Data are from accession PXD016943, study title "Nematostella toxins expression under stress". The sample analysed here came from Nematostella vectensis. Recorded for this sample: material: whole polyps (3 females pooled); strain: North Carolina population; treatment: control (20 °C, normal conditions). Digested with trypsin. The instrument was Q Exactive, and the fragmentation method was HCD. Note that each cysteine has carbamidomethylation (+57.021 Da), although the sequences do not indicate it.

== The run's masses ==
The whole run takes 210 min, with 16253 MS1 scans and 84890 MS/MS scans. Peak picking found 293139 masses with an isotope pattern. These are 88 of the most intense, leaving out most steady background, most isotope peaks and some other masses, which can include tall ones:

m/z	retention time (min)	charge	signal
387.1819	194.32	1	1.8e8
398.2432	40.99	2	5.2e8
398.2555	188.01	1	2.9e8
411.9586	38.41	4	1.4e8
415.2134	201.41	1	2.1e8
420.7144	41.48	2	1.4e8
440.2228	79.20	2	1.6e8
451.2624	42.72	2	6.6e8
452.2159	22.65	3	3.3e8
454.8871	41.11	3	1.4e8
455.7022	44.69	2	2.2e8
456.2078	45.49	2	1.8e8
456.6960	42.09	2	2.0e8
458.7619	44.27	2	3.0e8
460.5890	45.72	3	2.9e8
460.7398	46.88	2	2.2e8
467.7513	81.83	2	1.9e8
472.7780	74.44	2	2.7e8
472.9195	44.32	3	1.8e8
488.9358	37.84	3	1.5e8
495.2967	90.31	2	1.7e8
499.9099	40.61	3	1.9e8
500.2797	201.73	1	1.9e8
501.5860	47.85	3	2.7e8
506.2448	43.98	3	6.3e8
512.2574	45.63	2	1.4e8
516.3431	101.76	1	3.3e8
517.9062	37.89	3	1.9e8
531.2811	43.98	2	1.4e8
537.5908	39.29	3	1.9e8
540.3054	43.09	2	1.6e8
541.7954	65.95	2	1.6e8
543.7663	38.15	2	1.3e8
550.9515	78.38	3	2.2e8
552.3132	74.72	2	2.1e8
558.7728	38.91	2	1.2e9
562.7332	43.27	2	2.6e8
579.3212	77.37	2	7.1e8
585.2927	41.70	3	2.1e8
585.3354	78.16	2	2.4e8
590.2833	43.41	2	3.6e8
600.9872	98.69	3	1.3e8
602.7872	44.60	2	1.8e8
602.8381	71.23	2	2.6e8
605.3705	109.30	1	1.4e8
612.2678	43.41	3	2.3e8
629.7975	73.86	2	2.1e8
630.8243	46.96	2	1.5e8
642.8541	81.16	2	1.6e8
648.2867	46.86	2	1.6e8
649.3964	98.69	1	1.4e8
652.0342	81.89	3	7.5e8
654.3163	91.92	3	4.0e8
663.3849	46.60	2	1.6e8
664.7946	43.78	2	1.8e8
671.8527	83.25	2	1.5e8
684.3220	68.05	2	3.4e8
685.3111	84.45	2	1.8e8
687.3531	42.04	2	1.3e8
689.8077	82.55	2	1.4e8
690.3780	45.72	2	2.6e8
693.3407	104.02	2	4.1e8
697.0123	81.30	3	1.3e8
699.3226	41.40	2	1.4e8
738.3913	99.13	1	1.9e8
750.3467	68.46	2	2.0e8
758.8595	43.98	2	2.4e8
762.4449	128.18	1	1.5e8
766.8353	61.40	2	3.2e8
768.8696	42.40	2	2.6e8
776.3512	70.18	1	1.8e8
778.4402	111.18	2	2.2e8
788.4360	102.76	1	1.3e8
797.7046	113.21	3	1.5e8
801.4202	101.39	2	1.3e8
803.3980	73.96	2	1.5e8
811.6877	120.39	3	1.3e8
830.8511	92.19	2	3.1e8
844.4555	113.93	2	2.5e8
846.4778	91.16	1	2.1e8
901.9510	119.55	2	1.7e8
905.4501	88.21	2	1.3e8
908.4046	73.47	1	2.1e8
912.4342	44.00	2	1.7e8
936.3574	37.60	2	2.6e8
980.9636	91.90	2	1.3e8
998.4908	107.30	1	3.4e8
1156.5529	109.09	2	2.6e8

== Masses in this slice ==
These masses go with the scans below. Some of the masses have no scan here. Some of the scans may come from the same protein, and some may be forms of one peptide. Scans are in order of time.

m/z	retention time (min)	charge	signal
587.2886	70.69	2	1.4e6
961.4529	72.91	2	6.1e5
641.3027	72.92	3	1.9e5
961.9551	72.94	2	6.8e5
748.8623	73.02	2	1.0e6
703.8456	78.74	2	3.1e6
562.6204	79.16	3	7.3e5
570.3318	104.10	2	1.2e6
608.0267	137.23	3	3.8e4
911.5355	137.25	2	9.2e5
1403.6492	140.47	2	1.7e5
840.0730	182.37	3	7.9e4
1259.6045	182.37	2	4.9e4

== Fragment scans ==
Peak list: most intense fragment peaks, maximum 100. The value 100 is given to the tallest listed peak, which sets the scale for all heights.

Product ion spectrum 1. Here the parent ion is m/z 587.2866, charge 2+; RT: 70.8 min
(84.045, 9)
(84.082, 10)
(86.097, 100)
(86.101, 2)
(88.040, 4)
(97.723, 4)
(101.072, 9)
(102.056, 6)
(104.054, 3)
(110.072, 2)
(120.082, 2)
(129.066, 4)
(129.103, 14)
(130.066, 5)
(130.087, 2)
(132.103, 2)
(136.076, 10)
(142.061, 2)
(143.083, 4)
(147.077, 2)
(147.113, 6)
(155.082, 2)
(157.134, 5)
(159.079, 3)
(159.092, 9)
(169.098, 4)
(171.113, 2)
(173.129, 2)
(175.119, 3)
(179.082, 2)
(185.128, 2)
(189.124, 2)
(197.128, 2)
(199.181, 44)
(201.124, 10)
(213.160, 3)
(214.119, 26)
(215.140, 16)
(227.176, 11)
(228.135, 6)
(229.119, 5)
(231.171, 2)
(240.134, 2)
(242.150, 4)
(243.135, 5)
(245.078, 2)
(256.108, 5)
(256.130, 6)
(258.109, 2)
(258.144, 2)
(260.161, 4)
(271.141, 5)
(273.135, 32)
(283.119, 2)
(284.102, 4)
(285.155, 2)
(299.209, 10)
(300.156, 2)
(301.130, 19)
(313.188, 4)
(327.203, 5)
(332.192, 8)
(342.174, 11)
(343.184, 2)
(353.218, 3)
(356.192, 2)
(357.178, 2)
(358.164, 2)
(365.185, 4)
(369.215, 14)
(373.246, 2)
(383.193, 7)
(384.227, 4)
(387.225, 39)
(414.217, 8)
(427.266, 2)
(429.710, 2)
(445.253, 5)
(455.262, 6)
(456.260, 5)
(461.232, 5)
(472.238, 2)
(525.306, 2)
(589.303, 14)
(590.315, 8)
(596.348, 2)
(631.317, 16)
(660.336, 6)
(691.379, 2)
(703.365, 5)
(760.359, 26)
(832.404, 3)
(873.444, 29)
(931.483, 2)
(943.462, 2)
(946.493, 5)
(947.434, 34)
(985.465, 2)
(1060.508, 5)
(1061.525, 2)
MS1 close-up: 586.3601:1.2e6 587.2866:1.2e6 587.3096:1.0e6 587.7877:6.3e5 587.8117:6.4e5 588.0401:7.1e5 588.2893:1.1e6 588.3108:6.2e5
Best candidate: NWIEGEVNGR
Estimated confidence: high
Peaks accounted for:
m/z 84.045: Imm-E-H2O
m/z 86.097: Imm-L/I
m/z 102.056: Imm-E
m/z 159.092: Imm-W
m/z 175.119: y1
m/z 271.141: int VNG
m/z 273.135: a2
m/z 283.119: b2-H2O
m/z 284.102: b2-NH3
m/z 300.156: int IEG
m/z 301.130: b2
m/z 414.217: b3
m/z 445.253: y4
m/z 631.317: y6
m/z 760.359: y7
m/z 873.444: y8

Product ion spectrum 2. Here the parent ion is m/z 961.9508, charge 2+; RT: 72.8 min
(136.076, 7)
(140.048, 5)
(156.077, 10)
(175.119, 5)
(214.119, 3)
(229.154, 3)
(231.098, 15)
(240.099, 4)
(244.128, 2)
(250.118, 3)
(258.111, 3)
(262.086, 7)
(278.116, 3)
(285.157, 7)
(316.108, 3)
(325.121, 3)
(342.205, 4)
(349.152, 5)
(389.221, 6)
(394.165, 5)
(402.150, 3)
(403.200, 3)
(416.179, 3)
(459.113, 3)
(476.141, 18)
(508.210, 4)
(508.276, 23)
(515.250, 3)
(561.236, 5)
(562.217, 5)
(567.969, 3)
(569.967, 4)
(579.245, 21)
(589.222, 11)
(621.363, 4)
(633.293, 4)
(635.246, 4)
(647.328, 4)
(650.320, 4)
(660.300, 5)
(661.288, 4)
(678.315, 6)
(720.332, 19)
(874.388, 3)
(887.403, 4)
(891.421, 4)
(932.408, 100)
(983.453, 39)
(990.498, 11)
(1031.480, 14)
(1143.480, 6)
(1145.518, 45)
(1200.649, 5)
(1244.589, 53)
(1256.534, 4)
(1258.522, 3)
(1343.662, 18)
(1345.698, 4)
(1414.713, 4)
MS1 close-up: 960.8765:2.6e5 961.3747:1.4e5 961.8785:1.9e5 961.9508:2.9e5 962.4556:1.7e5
Best candidate: TEYNAVVNVPDTNSNER selected as M+1
Estimated confidence: high
Peaks accounted for:
m/z 136.076: Imm-Y
m/z 175.119: y1
m/z 214.119: int VN
m/z 231.098: b2
m/z 250.118: int YN-CO
m/z 278.116: int YN
m/z 285.157: int NAV
m/z 349.152: int YNA
m/z 394.165: b3
m/z 508.210: b4
m/z 561.236: b5-H2O
m/z 562.217: b5-NH3
m/z 579.245: b5
m/z 650.320: a6
m/z 660.300: b6-H2O
m/z 661.288: b6-NH3
m/z 678.315: b6
m/z 720.332: y6
m/z 874.388: b8-NH3
m/z 891.421: b8
m/z 932.408: y8
m/z 990.498: b9
m/z 1031.480: y9
m/z 1145.518: y10
m/z 1244.589: y11
m/z 1343.662: y12
m/z 1414.713: y13

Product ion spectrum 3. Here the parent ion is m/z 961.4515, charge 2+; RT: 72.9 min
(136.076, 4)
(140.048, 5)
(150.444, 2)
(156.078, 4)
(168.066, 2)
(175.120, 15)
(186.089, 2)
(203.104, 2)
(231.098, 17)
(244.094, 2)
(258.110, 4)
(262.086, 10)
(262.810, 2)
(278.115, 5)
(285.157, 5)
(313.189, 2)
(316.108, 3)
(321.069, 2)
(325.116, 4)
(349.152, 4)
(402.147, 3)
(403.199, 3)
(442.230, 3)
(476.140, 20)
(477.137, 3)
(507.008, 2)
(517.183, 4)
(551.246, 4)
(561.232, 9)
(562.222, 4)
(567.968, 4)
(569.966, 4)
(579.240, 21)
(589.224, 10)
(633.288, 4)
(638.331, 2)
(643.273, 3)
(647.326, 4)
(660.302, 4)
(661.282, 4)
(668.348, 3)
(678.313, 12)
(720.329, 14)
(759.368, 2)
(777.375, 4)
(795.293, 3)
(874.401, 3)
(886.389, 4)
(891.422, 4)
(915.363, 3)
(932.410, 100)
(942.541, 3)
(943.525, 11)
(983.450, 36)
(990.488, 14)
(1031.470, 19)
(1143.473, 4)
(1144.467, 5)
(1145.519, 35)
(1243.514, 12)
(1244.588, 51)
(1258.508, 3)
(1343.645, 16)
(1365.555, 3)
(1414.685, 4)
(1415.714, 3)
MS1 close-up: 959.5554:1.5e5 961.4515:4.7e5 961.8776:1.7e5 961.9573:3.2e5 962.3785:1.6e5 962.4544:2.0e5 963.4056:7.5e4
Best candidate: TEYNAVVNVPDTNSNER
Estimated confidence: very high
Peaks accounted for:
m/z 136.076: Imm-Y
m/z 175.120: y1
m/z 186.089: int NA
m/z 203.104: a2
m/z 231.098: b2
m/z 244.094: int NE
m/z 278.115: int YN
m/z 285.157: int NAV
m/z 313.189: int VVN
m/z 349.152: int YNA
m/z 551.246: a5
m/z 561.232: b5-H2O
m/z 562.222: b5-NH3
m/z 579.240: b5
m/z 660.302: b6-H2O
m/z 661.282: b6-NH3
m/z 678.313: b6
m/z 720.329: y6
m/z 759.368: b7-H2O
m/z 777.375: b7
m/z 874.401: b8-NH3
m/z 891.422: b8
m/z 932.410: y8
m/z 990.488: b9
m/z 1031.470: y9
m/z 1145.519: y10
m/z 1244.588: y11
m/z 1343.645: y12
m/z 1414.685: y13

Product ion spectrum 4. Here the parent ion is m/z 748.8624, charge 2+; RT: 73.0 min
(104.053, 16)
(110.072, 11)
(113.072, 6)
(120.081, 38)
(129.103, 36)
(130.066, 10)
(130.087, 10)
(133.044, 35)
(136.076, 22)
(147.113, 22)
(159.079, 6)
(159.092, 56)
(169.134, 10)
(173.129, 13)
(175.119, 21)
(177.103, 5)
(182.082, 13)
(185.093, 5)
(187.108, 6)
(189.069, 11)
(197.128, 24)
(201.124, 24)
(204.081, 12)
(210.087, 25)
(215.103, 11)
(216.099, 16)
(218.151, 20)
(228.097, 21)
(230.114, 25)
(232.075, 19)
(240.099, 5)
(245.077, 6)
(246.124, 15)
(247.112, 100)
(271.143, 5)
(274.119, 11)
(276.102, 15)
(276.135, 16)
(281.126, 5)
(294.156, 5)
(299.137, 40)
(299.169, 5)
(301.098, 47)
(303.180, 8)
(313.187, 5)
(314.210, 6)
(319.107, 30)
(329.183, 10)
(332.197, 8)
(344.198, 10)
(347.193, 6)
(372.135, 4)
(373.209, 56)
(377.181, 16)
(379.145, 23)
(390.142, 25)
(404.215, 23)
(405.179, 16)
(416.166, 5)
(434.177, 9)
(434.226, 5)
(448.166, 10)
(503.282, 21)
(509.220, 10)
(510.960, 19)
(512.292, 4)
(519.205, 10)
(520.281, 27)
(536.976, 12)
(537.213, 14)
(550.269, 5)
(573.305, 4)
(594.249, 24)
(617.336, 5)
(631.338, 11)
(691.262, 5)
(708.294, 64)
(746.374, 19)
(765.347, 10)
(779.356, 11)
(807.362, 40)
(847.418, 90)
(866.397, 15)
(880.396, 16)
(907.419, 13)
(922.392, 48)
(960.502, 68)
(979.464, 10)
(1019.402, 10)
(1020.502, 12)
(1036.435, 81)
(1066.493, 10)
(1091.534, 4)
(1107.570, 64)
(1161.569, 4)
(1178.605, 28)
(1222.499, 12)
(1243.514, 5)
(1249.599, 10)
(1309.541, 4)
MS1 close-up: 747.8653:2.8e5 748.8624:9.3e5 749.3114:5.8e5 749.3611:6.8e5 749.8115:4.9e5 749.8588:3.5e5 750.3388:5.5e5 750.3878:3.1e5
Best candidate: ASCAFITDQVGEAK
Estimated confidence: very high
Peaks accounted for:
m/z 120.081: Imm-F
m/z 129.103: y1-H2O
m/z 130.087: y1-NH3
m/z 133.044: Imm-C(cam)
m/z 147.113: y1
m/z 159.079: b2
m/z 201.124: y2-NH3
m/z 218.151: y2
m/z 301.098: b3-H2O
m/z 319.107: b3
m/z 329.183: y3-H2O
m/z 332.197: int AFI
m/z 347.193: y3
m/z 372.135: b4-H2O
m/z 379.145: int CAF
m/z 390.142: b4
m/z 404.215: y4
m/z 503.282: y5
m/z 509.220: a5
m/z 519.205: b5-H2O
m/z 537.213: b5
m/z 631.338: y6
m/z 746.374: y7
m/z 847.418: y8
m/z 960.502: y9
m/z 1107.570: y10
m/z 1178.605: y11
Probable second peptide in the scan: MGSWNDVNCMQR, charge 2, m/z 749.31; its peaks: y1 175.119, b2 189.069, b3 276.102, y2 303.180, y4 594.249, y5 708.294, y6 807.362, y7 922.392, y8 1036.435, y10 1309.541

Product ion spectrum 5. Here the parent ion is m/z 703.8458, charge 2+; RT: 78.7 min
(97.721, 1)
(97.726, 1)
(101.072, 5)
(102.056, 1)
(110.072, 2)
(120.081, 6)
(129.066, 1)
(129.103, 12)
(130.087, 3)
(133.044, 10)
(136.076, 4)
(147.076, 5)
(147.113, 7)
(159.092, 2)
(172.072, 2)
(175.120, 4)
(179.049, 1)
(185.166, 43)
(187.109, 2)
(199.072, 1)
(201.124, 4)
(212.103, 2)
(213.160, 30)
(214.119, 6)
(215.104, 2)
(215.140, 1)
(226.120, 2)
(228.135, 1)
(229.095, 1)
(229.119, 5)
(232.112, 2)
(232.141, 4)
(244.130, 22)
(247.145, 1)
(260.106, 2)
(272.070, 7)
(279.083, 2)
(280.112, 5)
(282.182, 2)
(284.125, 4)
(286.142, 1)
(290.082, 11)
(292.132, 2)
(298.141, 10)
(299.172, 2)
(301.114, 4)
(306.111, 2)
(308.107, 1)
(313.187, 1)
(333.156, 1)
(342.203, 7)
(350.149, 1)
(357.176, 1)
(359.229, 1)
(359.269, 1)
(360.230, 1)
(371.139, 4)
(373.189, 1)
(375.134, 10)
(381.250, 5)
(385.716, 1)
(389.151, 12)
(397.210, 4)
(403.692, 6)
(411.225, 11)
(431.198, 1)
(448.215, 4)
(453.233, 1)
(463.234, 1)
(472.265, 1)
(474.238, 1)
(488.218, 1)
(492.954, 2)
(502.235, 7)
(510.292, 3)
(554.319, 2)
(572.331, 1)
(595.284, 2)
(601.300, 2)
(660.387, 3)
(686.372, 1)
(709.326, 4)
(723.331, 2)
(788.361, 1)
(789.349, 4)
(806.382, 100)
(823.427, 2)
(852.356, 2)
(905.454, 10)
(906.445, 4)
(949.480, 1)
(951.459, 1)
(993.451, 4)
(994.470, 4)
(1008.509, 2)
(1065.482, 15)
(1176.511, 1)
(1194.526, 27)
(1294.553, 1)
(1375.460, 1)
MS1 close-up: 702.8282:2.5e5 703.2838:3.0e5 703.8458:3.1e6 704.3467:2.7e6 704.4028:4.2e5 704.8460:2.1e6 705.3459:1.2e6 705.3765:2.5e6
Best candidate: IVECVPNFSEGR
Estimated confidence: very high
Peaks accounted for:
m/z 102.056: Imm-E
m/z 120.081: Imm-F
m/z 133.044: Imm-C(cam)
m/z 175.120: y1
m/z 185.166: a2
m/z 201.124: int VE-CO
m/z 212.103: int PN
m/z 213.160: b2
m/z 229.119: int VE
m/z 232.112: int CV-CO
m/z 232.141: y2
m/z 260.106: int CV
m/z 272.070: int EC-H2O
m/z 290.082: int EC
m/z 342.203: b3
m/z 371.139: int VEC-H2O
m/z 389.151: int VEC
m/z 403.692: y7++
m/z 448.215: y4
m/z 453.233: y8++
m/z 474.238: a4
m/z 488.218: int VECV
m/z 502.235: b4
m/z 595.284: y5
m/z 601.300: b5
m/z 709.326: y6
m/z 788.361: y7-H2O
m/z 789.349: y7-NH3
m/z 806.382: y7
m/z 905.454: y8
m/z 1065.482: y9
m/z 1176.511: y10-H2O
m/z 1194.526: y10

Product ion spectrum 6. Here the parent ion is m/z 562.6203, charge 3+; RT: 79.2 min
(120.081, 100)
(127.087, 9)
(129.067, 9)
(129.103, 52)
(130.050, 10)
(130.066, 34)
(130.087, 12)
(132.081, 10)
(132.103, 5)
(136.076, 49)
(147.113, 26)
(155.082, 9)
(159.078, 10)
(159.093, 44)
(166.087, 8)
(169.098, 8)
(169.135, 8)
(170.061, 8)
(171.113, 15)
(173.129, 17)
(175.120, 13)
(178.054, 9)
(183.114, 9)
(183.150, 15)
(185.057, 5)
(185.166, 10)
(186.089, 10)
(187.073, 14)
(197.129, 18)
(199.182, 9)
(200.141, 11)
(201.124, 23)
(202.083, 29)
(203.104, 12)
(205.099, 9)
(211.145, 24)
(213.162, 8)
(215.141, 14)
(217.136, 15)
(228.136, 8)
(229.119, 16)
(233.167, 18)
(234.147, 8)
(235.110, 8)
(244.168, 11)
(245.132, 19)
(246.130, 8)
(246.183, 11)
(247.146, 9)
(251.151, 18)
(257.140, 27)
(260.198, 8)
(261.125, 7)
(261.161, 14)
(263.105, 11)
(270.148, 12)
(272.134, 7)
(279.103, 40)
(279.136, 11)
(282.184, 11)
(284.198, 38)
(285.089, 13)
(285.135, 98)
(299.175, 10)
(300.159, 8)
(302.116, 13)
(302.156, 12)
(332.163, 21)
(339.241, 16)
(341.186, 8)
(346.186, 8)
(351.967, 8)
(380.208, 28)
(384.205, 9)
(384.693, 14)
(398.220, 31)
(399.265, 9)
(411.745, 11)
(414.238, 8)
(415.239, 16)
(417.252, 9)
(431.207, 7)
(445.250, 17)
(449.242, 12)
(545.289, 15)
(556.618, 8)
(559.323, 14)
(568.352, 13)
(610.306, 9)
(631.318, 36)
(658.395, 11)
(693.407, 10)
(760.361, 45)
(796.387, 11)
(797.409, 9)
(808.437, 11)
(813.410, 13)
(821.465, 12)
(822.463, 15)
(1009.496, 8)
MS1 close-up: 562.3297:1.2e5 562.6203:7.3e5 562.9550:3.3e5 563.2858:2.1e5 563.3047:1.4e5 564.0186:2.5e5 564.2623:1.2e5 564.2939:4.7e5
Compared with scan 1, this peptide measures about 512.28 Da heavier. Recurring here: that scan's y1, y4, y6 and y7. Moved by the same mass: scan 1's b2 to 813.410 (b6 here).
Best candidate: QIDRNWIEGEVNGR
Estimated confidence: high
Peaks accounted for:
m/z 159.093: Imm-W
m/z 175.120: y1
m/z 257.140: b4++
m/z 279.136: y5-NH3++
m/z 346.186: y3
m/z 445.250: y4
m/z 556.618: precursor-H2O+++
m/z 610.306: b5-NH3
m/z 631.318: y6
m/z 760.361: y7
m/z 796.387: b6-NH3
m/z 813.410: b6

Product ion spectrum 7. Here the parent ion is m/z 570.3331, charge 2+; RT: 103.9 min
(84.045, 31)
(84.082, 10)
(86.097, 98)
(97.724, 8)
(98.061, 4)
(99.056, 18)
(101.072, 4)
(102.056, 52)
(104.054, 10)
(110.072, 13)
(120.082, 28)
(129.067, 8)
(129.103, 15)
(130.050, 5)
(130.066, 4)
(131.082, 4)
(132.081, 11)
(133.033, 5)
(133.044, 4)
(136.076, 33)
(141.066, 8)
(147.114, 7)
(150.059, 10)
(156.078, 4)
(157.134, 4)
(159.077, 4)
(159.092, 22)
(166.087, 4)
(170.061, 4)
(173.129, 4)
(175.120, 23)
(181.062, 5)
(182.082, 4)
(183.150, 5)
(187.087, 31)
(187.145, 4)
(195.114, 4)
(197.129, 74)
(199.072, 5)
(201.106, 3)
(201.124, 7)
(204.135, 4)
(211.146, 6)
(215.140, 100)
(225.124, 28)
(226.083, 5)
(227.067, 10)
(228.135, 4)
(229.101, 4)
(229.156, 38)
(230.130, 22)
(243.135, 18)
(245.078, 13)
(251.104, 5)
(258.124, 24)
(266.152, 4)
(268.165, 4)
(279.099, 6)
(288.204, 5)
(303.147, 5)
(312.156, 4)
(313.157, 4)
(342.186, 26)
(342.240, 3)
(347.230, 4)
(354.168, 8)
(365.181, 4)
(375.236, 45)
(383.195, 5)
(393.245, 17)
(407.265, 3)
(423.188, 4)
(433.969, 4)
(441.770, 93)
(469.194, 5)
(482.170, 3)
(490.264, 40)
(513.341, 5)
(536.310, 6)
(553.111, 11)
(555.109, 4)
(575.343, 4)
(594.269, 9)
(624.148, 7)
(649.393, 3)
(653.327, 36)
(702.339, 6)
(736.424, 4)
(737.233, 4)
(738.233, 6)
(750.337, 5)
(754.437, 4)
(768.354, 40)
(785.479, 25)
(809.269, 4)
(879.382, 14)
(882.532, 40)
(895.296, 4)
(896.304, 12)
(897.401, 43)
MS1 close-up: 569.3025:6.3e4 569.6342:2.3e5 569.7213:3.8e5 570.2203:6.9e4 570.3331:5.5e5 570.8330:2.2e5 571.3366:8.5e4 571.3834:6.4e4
Best candidate: AWPPLVELSK
Estimated confidence: high
Peaks accounted for:
m/z 84.045: Imm-E-H2O
m/z 84.082: Imm-K-NH3
m/z 86.097: Imm-L/I
m/z 102.056: Imm-E
m/z 129.103: y1-H2O
m/z 147.114: y1
m/z 159.092: Imm-W
m/z 230.130: a2
m/z 258.124: b2
m/z 347.230: y3
m/z 393.245: y7++
m/z 407.265: int PPLV
m/z 441.770: y8++
m/z 536.310: int PPLVE
m/z 575.343: y5
m/z 649.393: int PPLVEL
m/z 785.479: y7
m/z 882.532: y8

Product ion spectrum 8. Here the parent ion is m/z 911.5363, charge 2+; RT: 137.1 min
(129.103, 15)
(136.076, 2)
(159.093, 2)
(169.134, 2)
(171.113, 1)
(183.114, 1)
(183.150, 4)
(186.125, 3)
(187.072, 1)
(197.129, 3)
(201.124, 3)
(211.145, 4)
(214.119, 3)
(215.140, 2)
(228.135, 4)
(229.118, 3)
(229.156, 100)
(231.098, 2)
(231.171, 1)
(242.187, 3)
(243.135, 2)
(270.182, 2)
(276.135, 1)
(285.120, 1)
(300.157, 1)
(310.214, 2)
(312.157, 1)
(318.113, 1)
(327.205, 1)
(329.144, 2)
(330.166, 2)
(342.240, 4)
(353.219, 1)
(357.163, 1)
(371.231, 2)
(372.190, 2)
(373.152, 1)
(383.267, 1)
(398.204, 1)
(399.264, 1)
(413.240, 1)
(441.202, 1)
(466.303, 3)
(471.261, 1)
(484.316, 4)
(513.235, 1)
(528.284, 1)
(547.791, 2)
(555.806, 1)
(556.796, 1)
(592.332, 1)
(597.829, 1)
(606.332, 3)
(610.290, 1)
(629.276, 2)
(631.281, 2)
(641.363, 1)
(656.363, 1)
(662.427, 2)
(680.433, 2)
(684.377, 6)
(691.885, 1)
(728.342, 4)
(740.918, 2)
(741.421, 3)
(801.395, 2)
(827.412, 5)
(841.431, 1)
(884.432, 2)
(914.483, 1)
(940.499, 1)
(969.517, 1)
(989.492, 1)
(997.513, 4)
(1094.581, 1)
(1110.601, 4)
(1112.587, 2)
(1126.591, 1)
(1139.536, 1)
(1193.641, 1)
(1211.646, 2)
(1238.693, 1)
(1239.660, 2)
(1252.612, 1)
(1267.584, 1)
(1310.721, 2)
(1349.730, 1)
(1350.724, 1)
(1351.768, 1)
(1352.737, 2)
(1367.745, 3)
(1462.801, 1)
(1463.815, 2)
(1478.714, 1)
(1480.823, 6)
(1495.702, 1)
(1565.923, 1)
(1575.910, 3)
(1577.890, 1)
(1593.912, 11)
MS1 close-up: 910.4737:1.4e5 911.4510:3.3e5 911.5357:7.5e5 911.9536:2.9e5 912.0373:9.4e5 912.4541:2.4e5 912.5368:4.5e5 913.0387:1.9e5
Best candidate: ELKLPVCGSQVVGLIPL
Estimated confidence: very high
Peaks accounted for:
m/z 169.134: int PV-CO
m/z 171.113: int GL
m/z 197.129: int PV
m/z 211.145: y2-H2O
m/z 215.140: a2
m/z 228.135: int QV
m/z 229.156: y2
m/z 242.187: int LK
m/z 243.135: b2
m/z 270.182: int VGL
m/z 310.214: int LPV
m/z 327.205: int QVV
m/z 342.240: y3
m/z 353.219: b3-H2O
m/z 357.163: int PVC
m/z 371.231: b3
m/z 372.190: int GSQV
m/z 383.267: int VGLI
m/z 466.303: b4-H2O
m/z 484.316: b4
m/z 547.791: b10-H2O++
m/z 556.796: b10++
m/z 606.332: b11++
m/z 629.276: int PVCGSQ
m/z 662.427: b6-H2O
m/z 680.433: b6
m/z 684.377: b13++
m/z 740.918: b14++
m/z 741.421: b14++ 13C
m/z 1094.581: b10-H2O
m/z 1112.587: b10
m/z 1193.641: b11-H2O
m/z 1211.646: b11
m/z 1310.721: b12
m/z 1349.730: b13-H2O
m/z 1350.724: b13-NH3
m/z 1367.745: b13
m/z 1462.801: b14-H2O
m/z 1463.815: b14-NH3
m/z 1480.823: b14
m/z 1565.923: a15
m/z 1575.910: b15-H2O
m/z 1593.912: b15

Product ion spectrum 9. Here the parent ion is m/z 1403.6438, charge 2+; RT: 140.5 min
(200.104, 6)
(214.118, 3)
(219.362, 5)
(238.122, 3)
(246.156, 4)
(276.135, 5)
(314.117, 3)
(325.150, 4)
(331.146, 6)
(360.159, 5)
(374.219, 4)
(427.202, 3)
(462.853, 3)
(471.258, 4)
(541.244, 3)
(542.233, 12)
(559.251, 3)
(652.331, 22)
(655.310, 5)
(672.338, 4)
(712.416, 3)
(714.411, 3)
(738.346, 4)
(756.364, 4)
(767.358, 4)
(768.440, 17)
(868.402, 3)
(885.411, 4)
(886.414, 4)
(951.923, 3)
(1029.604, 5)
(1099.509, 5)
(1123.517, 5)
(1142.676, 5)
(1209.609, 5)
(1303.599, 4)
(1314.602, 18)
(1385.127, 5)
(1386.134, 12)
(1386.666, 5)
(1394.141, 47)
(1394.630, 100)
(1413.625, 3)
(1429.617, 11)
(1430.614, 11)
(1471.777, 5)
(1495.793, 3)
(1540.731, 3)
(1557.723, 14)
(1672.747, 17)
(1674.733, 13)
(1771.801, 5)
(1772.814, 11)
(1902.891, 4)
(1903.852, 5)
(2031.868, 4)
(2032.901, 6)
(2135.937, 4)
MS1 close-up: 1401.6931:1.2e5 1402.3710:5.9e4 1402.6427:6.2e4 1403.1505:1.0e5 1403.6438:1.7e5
Best candidate: QAMLDLTEMVDKDTNAFNDFMQAR selected as M+2
Estimated confidence: very high
Peaks accounted for:
m/z 200.104: b2
m/z 246.156: y2
m/z 314.117: b3-NH3
m/z 331.146: b3
m/z 360.159: int MLD
m/z 374.219: y3
m/z 427.202: b4-NH3
m/z 541.244: b5-H2O
m/z 542.233: b5-NH3
m/z 559.251: b5
m/z 652.331: y5
m/z 655.310: b6-NH3
m/z 672.338: b6
m/z 756.364: b7-NH3
m/z 767.358: y6
m/z 885.411: b8-NH3
m/z 886.414: y15++
m/z 951.923: y16++
m/z 1099.509: y9
m/z 1123.517: y19++
m/z 1314.602: y11
m/z 1394.141: precursor-NH3++
m/z 1429.617: y12
m/z 1430.614: y12 13C
m/z 1557.723: y13
m/z 1672.747: y14
m/z 1771.801: y15
m/z 1772.814: y15 13C
m/z 2031.868: y17
m/z 2135.937: b19-NH3

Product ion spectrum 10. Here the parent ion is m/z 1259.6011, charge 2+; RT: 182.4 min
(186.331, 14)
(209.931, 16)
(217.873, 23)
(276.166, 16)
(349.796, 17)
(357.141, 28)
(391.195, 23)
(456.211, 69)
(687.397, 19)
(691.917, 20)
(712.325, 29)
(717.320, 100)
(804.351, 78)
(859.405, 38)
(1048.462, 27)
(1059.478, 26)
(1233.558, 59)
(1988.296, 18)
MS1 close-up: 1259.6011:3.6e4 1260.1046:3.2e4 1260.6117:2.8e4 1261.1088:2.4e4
Best candidate: [+42.0106]-ADQVQQFEALIGQLMSPDNDTR
Estimated confidence: very high
Peaks accounted for:
m/z 276.166: y2
m/z 357.141: b3
m/z 391.195: y3
m/z 456.211: b4
m/z 712.325: b6
m/z 717.320: y6
m/z 804.351: y7
m/z 859.405: b7
m/z 1059.478: b9
m/z 1233.558: y11

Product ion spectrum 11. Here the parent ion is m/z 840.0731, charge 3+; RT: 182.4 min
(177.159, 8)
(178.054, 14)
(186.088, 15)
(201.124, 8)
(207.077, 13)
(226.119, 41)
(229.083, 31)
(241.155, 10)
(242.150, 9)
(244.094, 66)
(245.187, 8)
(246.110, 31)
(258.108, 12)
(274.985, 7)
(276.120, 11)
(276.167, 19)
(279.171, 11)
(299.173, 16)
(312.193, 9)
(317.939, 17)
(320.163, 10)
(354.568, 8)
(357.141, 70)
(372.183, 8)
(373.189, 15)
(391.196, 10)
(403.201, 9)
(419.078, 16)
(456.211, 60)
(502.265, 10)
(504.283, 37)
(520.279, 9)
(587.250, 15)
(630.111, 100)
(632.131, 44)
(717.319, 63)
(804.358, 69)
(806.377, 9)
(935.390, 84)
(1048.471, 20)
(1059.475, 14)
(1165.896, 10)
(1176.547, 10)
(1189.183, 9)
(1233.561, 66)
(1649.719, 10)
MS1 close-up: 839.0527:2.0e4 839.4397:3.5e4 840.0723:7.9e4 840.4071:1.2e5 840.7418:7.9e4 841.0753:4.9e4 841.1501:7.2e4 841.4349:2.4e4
The same neutral mass as scan 10, at another charge and at about the same time. Recurring here: that scan's b3, b4, b9, y2, y3, y6, y7 and y11.
Best candidate: [+42.0106]-ADQVQQFEALIGQLMSPDNDTR
Estimated confidence: very high
Peaks accounted for:
m/z 186.088: int GQ
m/z 229.083: b2
m/z 242.150: int QL
m/z 244.094: int DQ
m/z 276.167: y2
m/z 299.173: int IGQ
m/z 357.141: b3
m/z 373.189: y3-H2O
m/z 391.196: y3
m/z 456.211: b4
m/z 717.319: y6
m/z 804.358: y7
m/z 935.390: y8
m/z 1048.471: y9
m/z 1059.475: b9
m/z 1176.547: y10
m/z 1233.561: y11

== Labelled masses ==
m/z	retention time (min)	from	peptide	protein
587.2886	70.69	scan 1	NWIEGEVNGR	SH3 domain-containing protein (A7T1F0)
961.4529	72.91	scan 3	TEYNAVVNVPDTNSNER	K Homology domain-containing protein (A7SGC0)
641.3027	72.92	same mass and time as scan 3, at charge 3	TEYNAVVNVPDTNSNER	K Homology domain-containing protein (A7SGC0)
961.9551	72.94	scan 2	TEYNAVVNVPDTNSNER selected as M+1	K Homology domain-containing protein (A7SGC0)
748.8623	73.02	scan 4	ASCAFITDQVGEAK	Importin-5 (A7SKV7)
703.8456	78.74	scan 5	IVECVPNFSEGR	Formimidoyltransferase-cyclodeaminase (A7RRV9)
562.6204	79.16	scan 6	QIDRNWIEGEVNGR	SH3 domain-containing protein (A7T1F0)
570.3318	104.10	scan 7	AWPPLVELSK	Formimidoyltransferase-cyclodeaminase (A7RRV9)
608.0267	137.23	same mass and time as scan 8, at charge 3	ELKLPVCGSQVVGLIPL	Formimidoyltransferase-cyclodeaminase (A7RRV9)
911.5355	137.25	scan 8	ELKLPVCGSQVVGLIPL	Formimidoyltransferase-cyclodeaminase (A7RRV9)
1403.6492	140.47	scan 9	QAMLDLTEMVDKDTNAFNDFMQAR selected as M+2	Formimidoyltransferase-cyclodeaminase (A7RRV9)
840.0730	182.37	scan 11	[+42.0106]-ADQVQQFEALIGQLMSPDNDTR	Importin-5 (A7SKV7)
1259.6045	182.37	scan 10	[+42.0106]-ADQVQQFEALIGQLMSPDNDTR	Importin-5 (A7SKV7)

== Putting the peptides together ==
- Scans 1 and 6: 2 peptides of SH3 domain-containing protein (NEMVEDRAFT_v1g141698, A7T1F0). These scans cover residues 20-33 of its 59 residues.
- Scans 4, 10 and 11: 2 peptides of Importin-5 (NEMVEDRAFT_v1g235624, A7SKV7). These scans cover residues 2-23 and 179-192 of its 1088 residues.
- Scans 5, 7, 8 and 9: 4 peptides of Formimidoyltransferase-cyclodeaminase (NEMVEDRAFT_v1g162049, A7RRV9). These scans cover residues 36-47, 291-307, 431-454 and 492-501 of its 573 residues.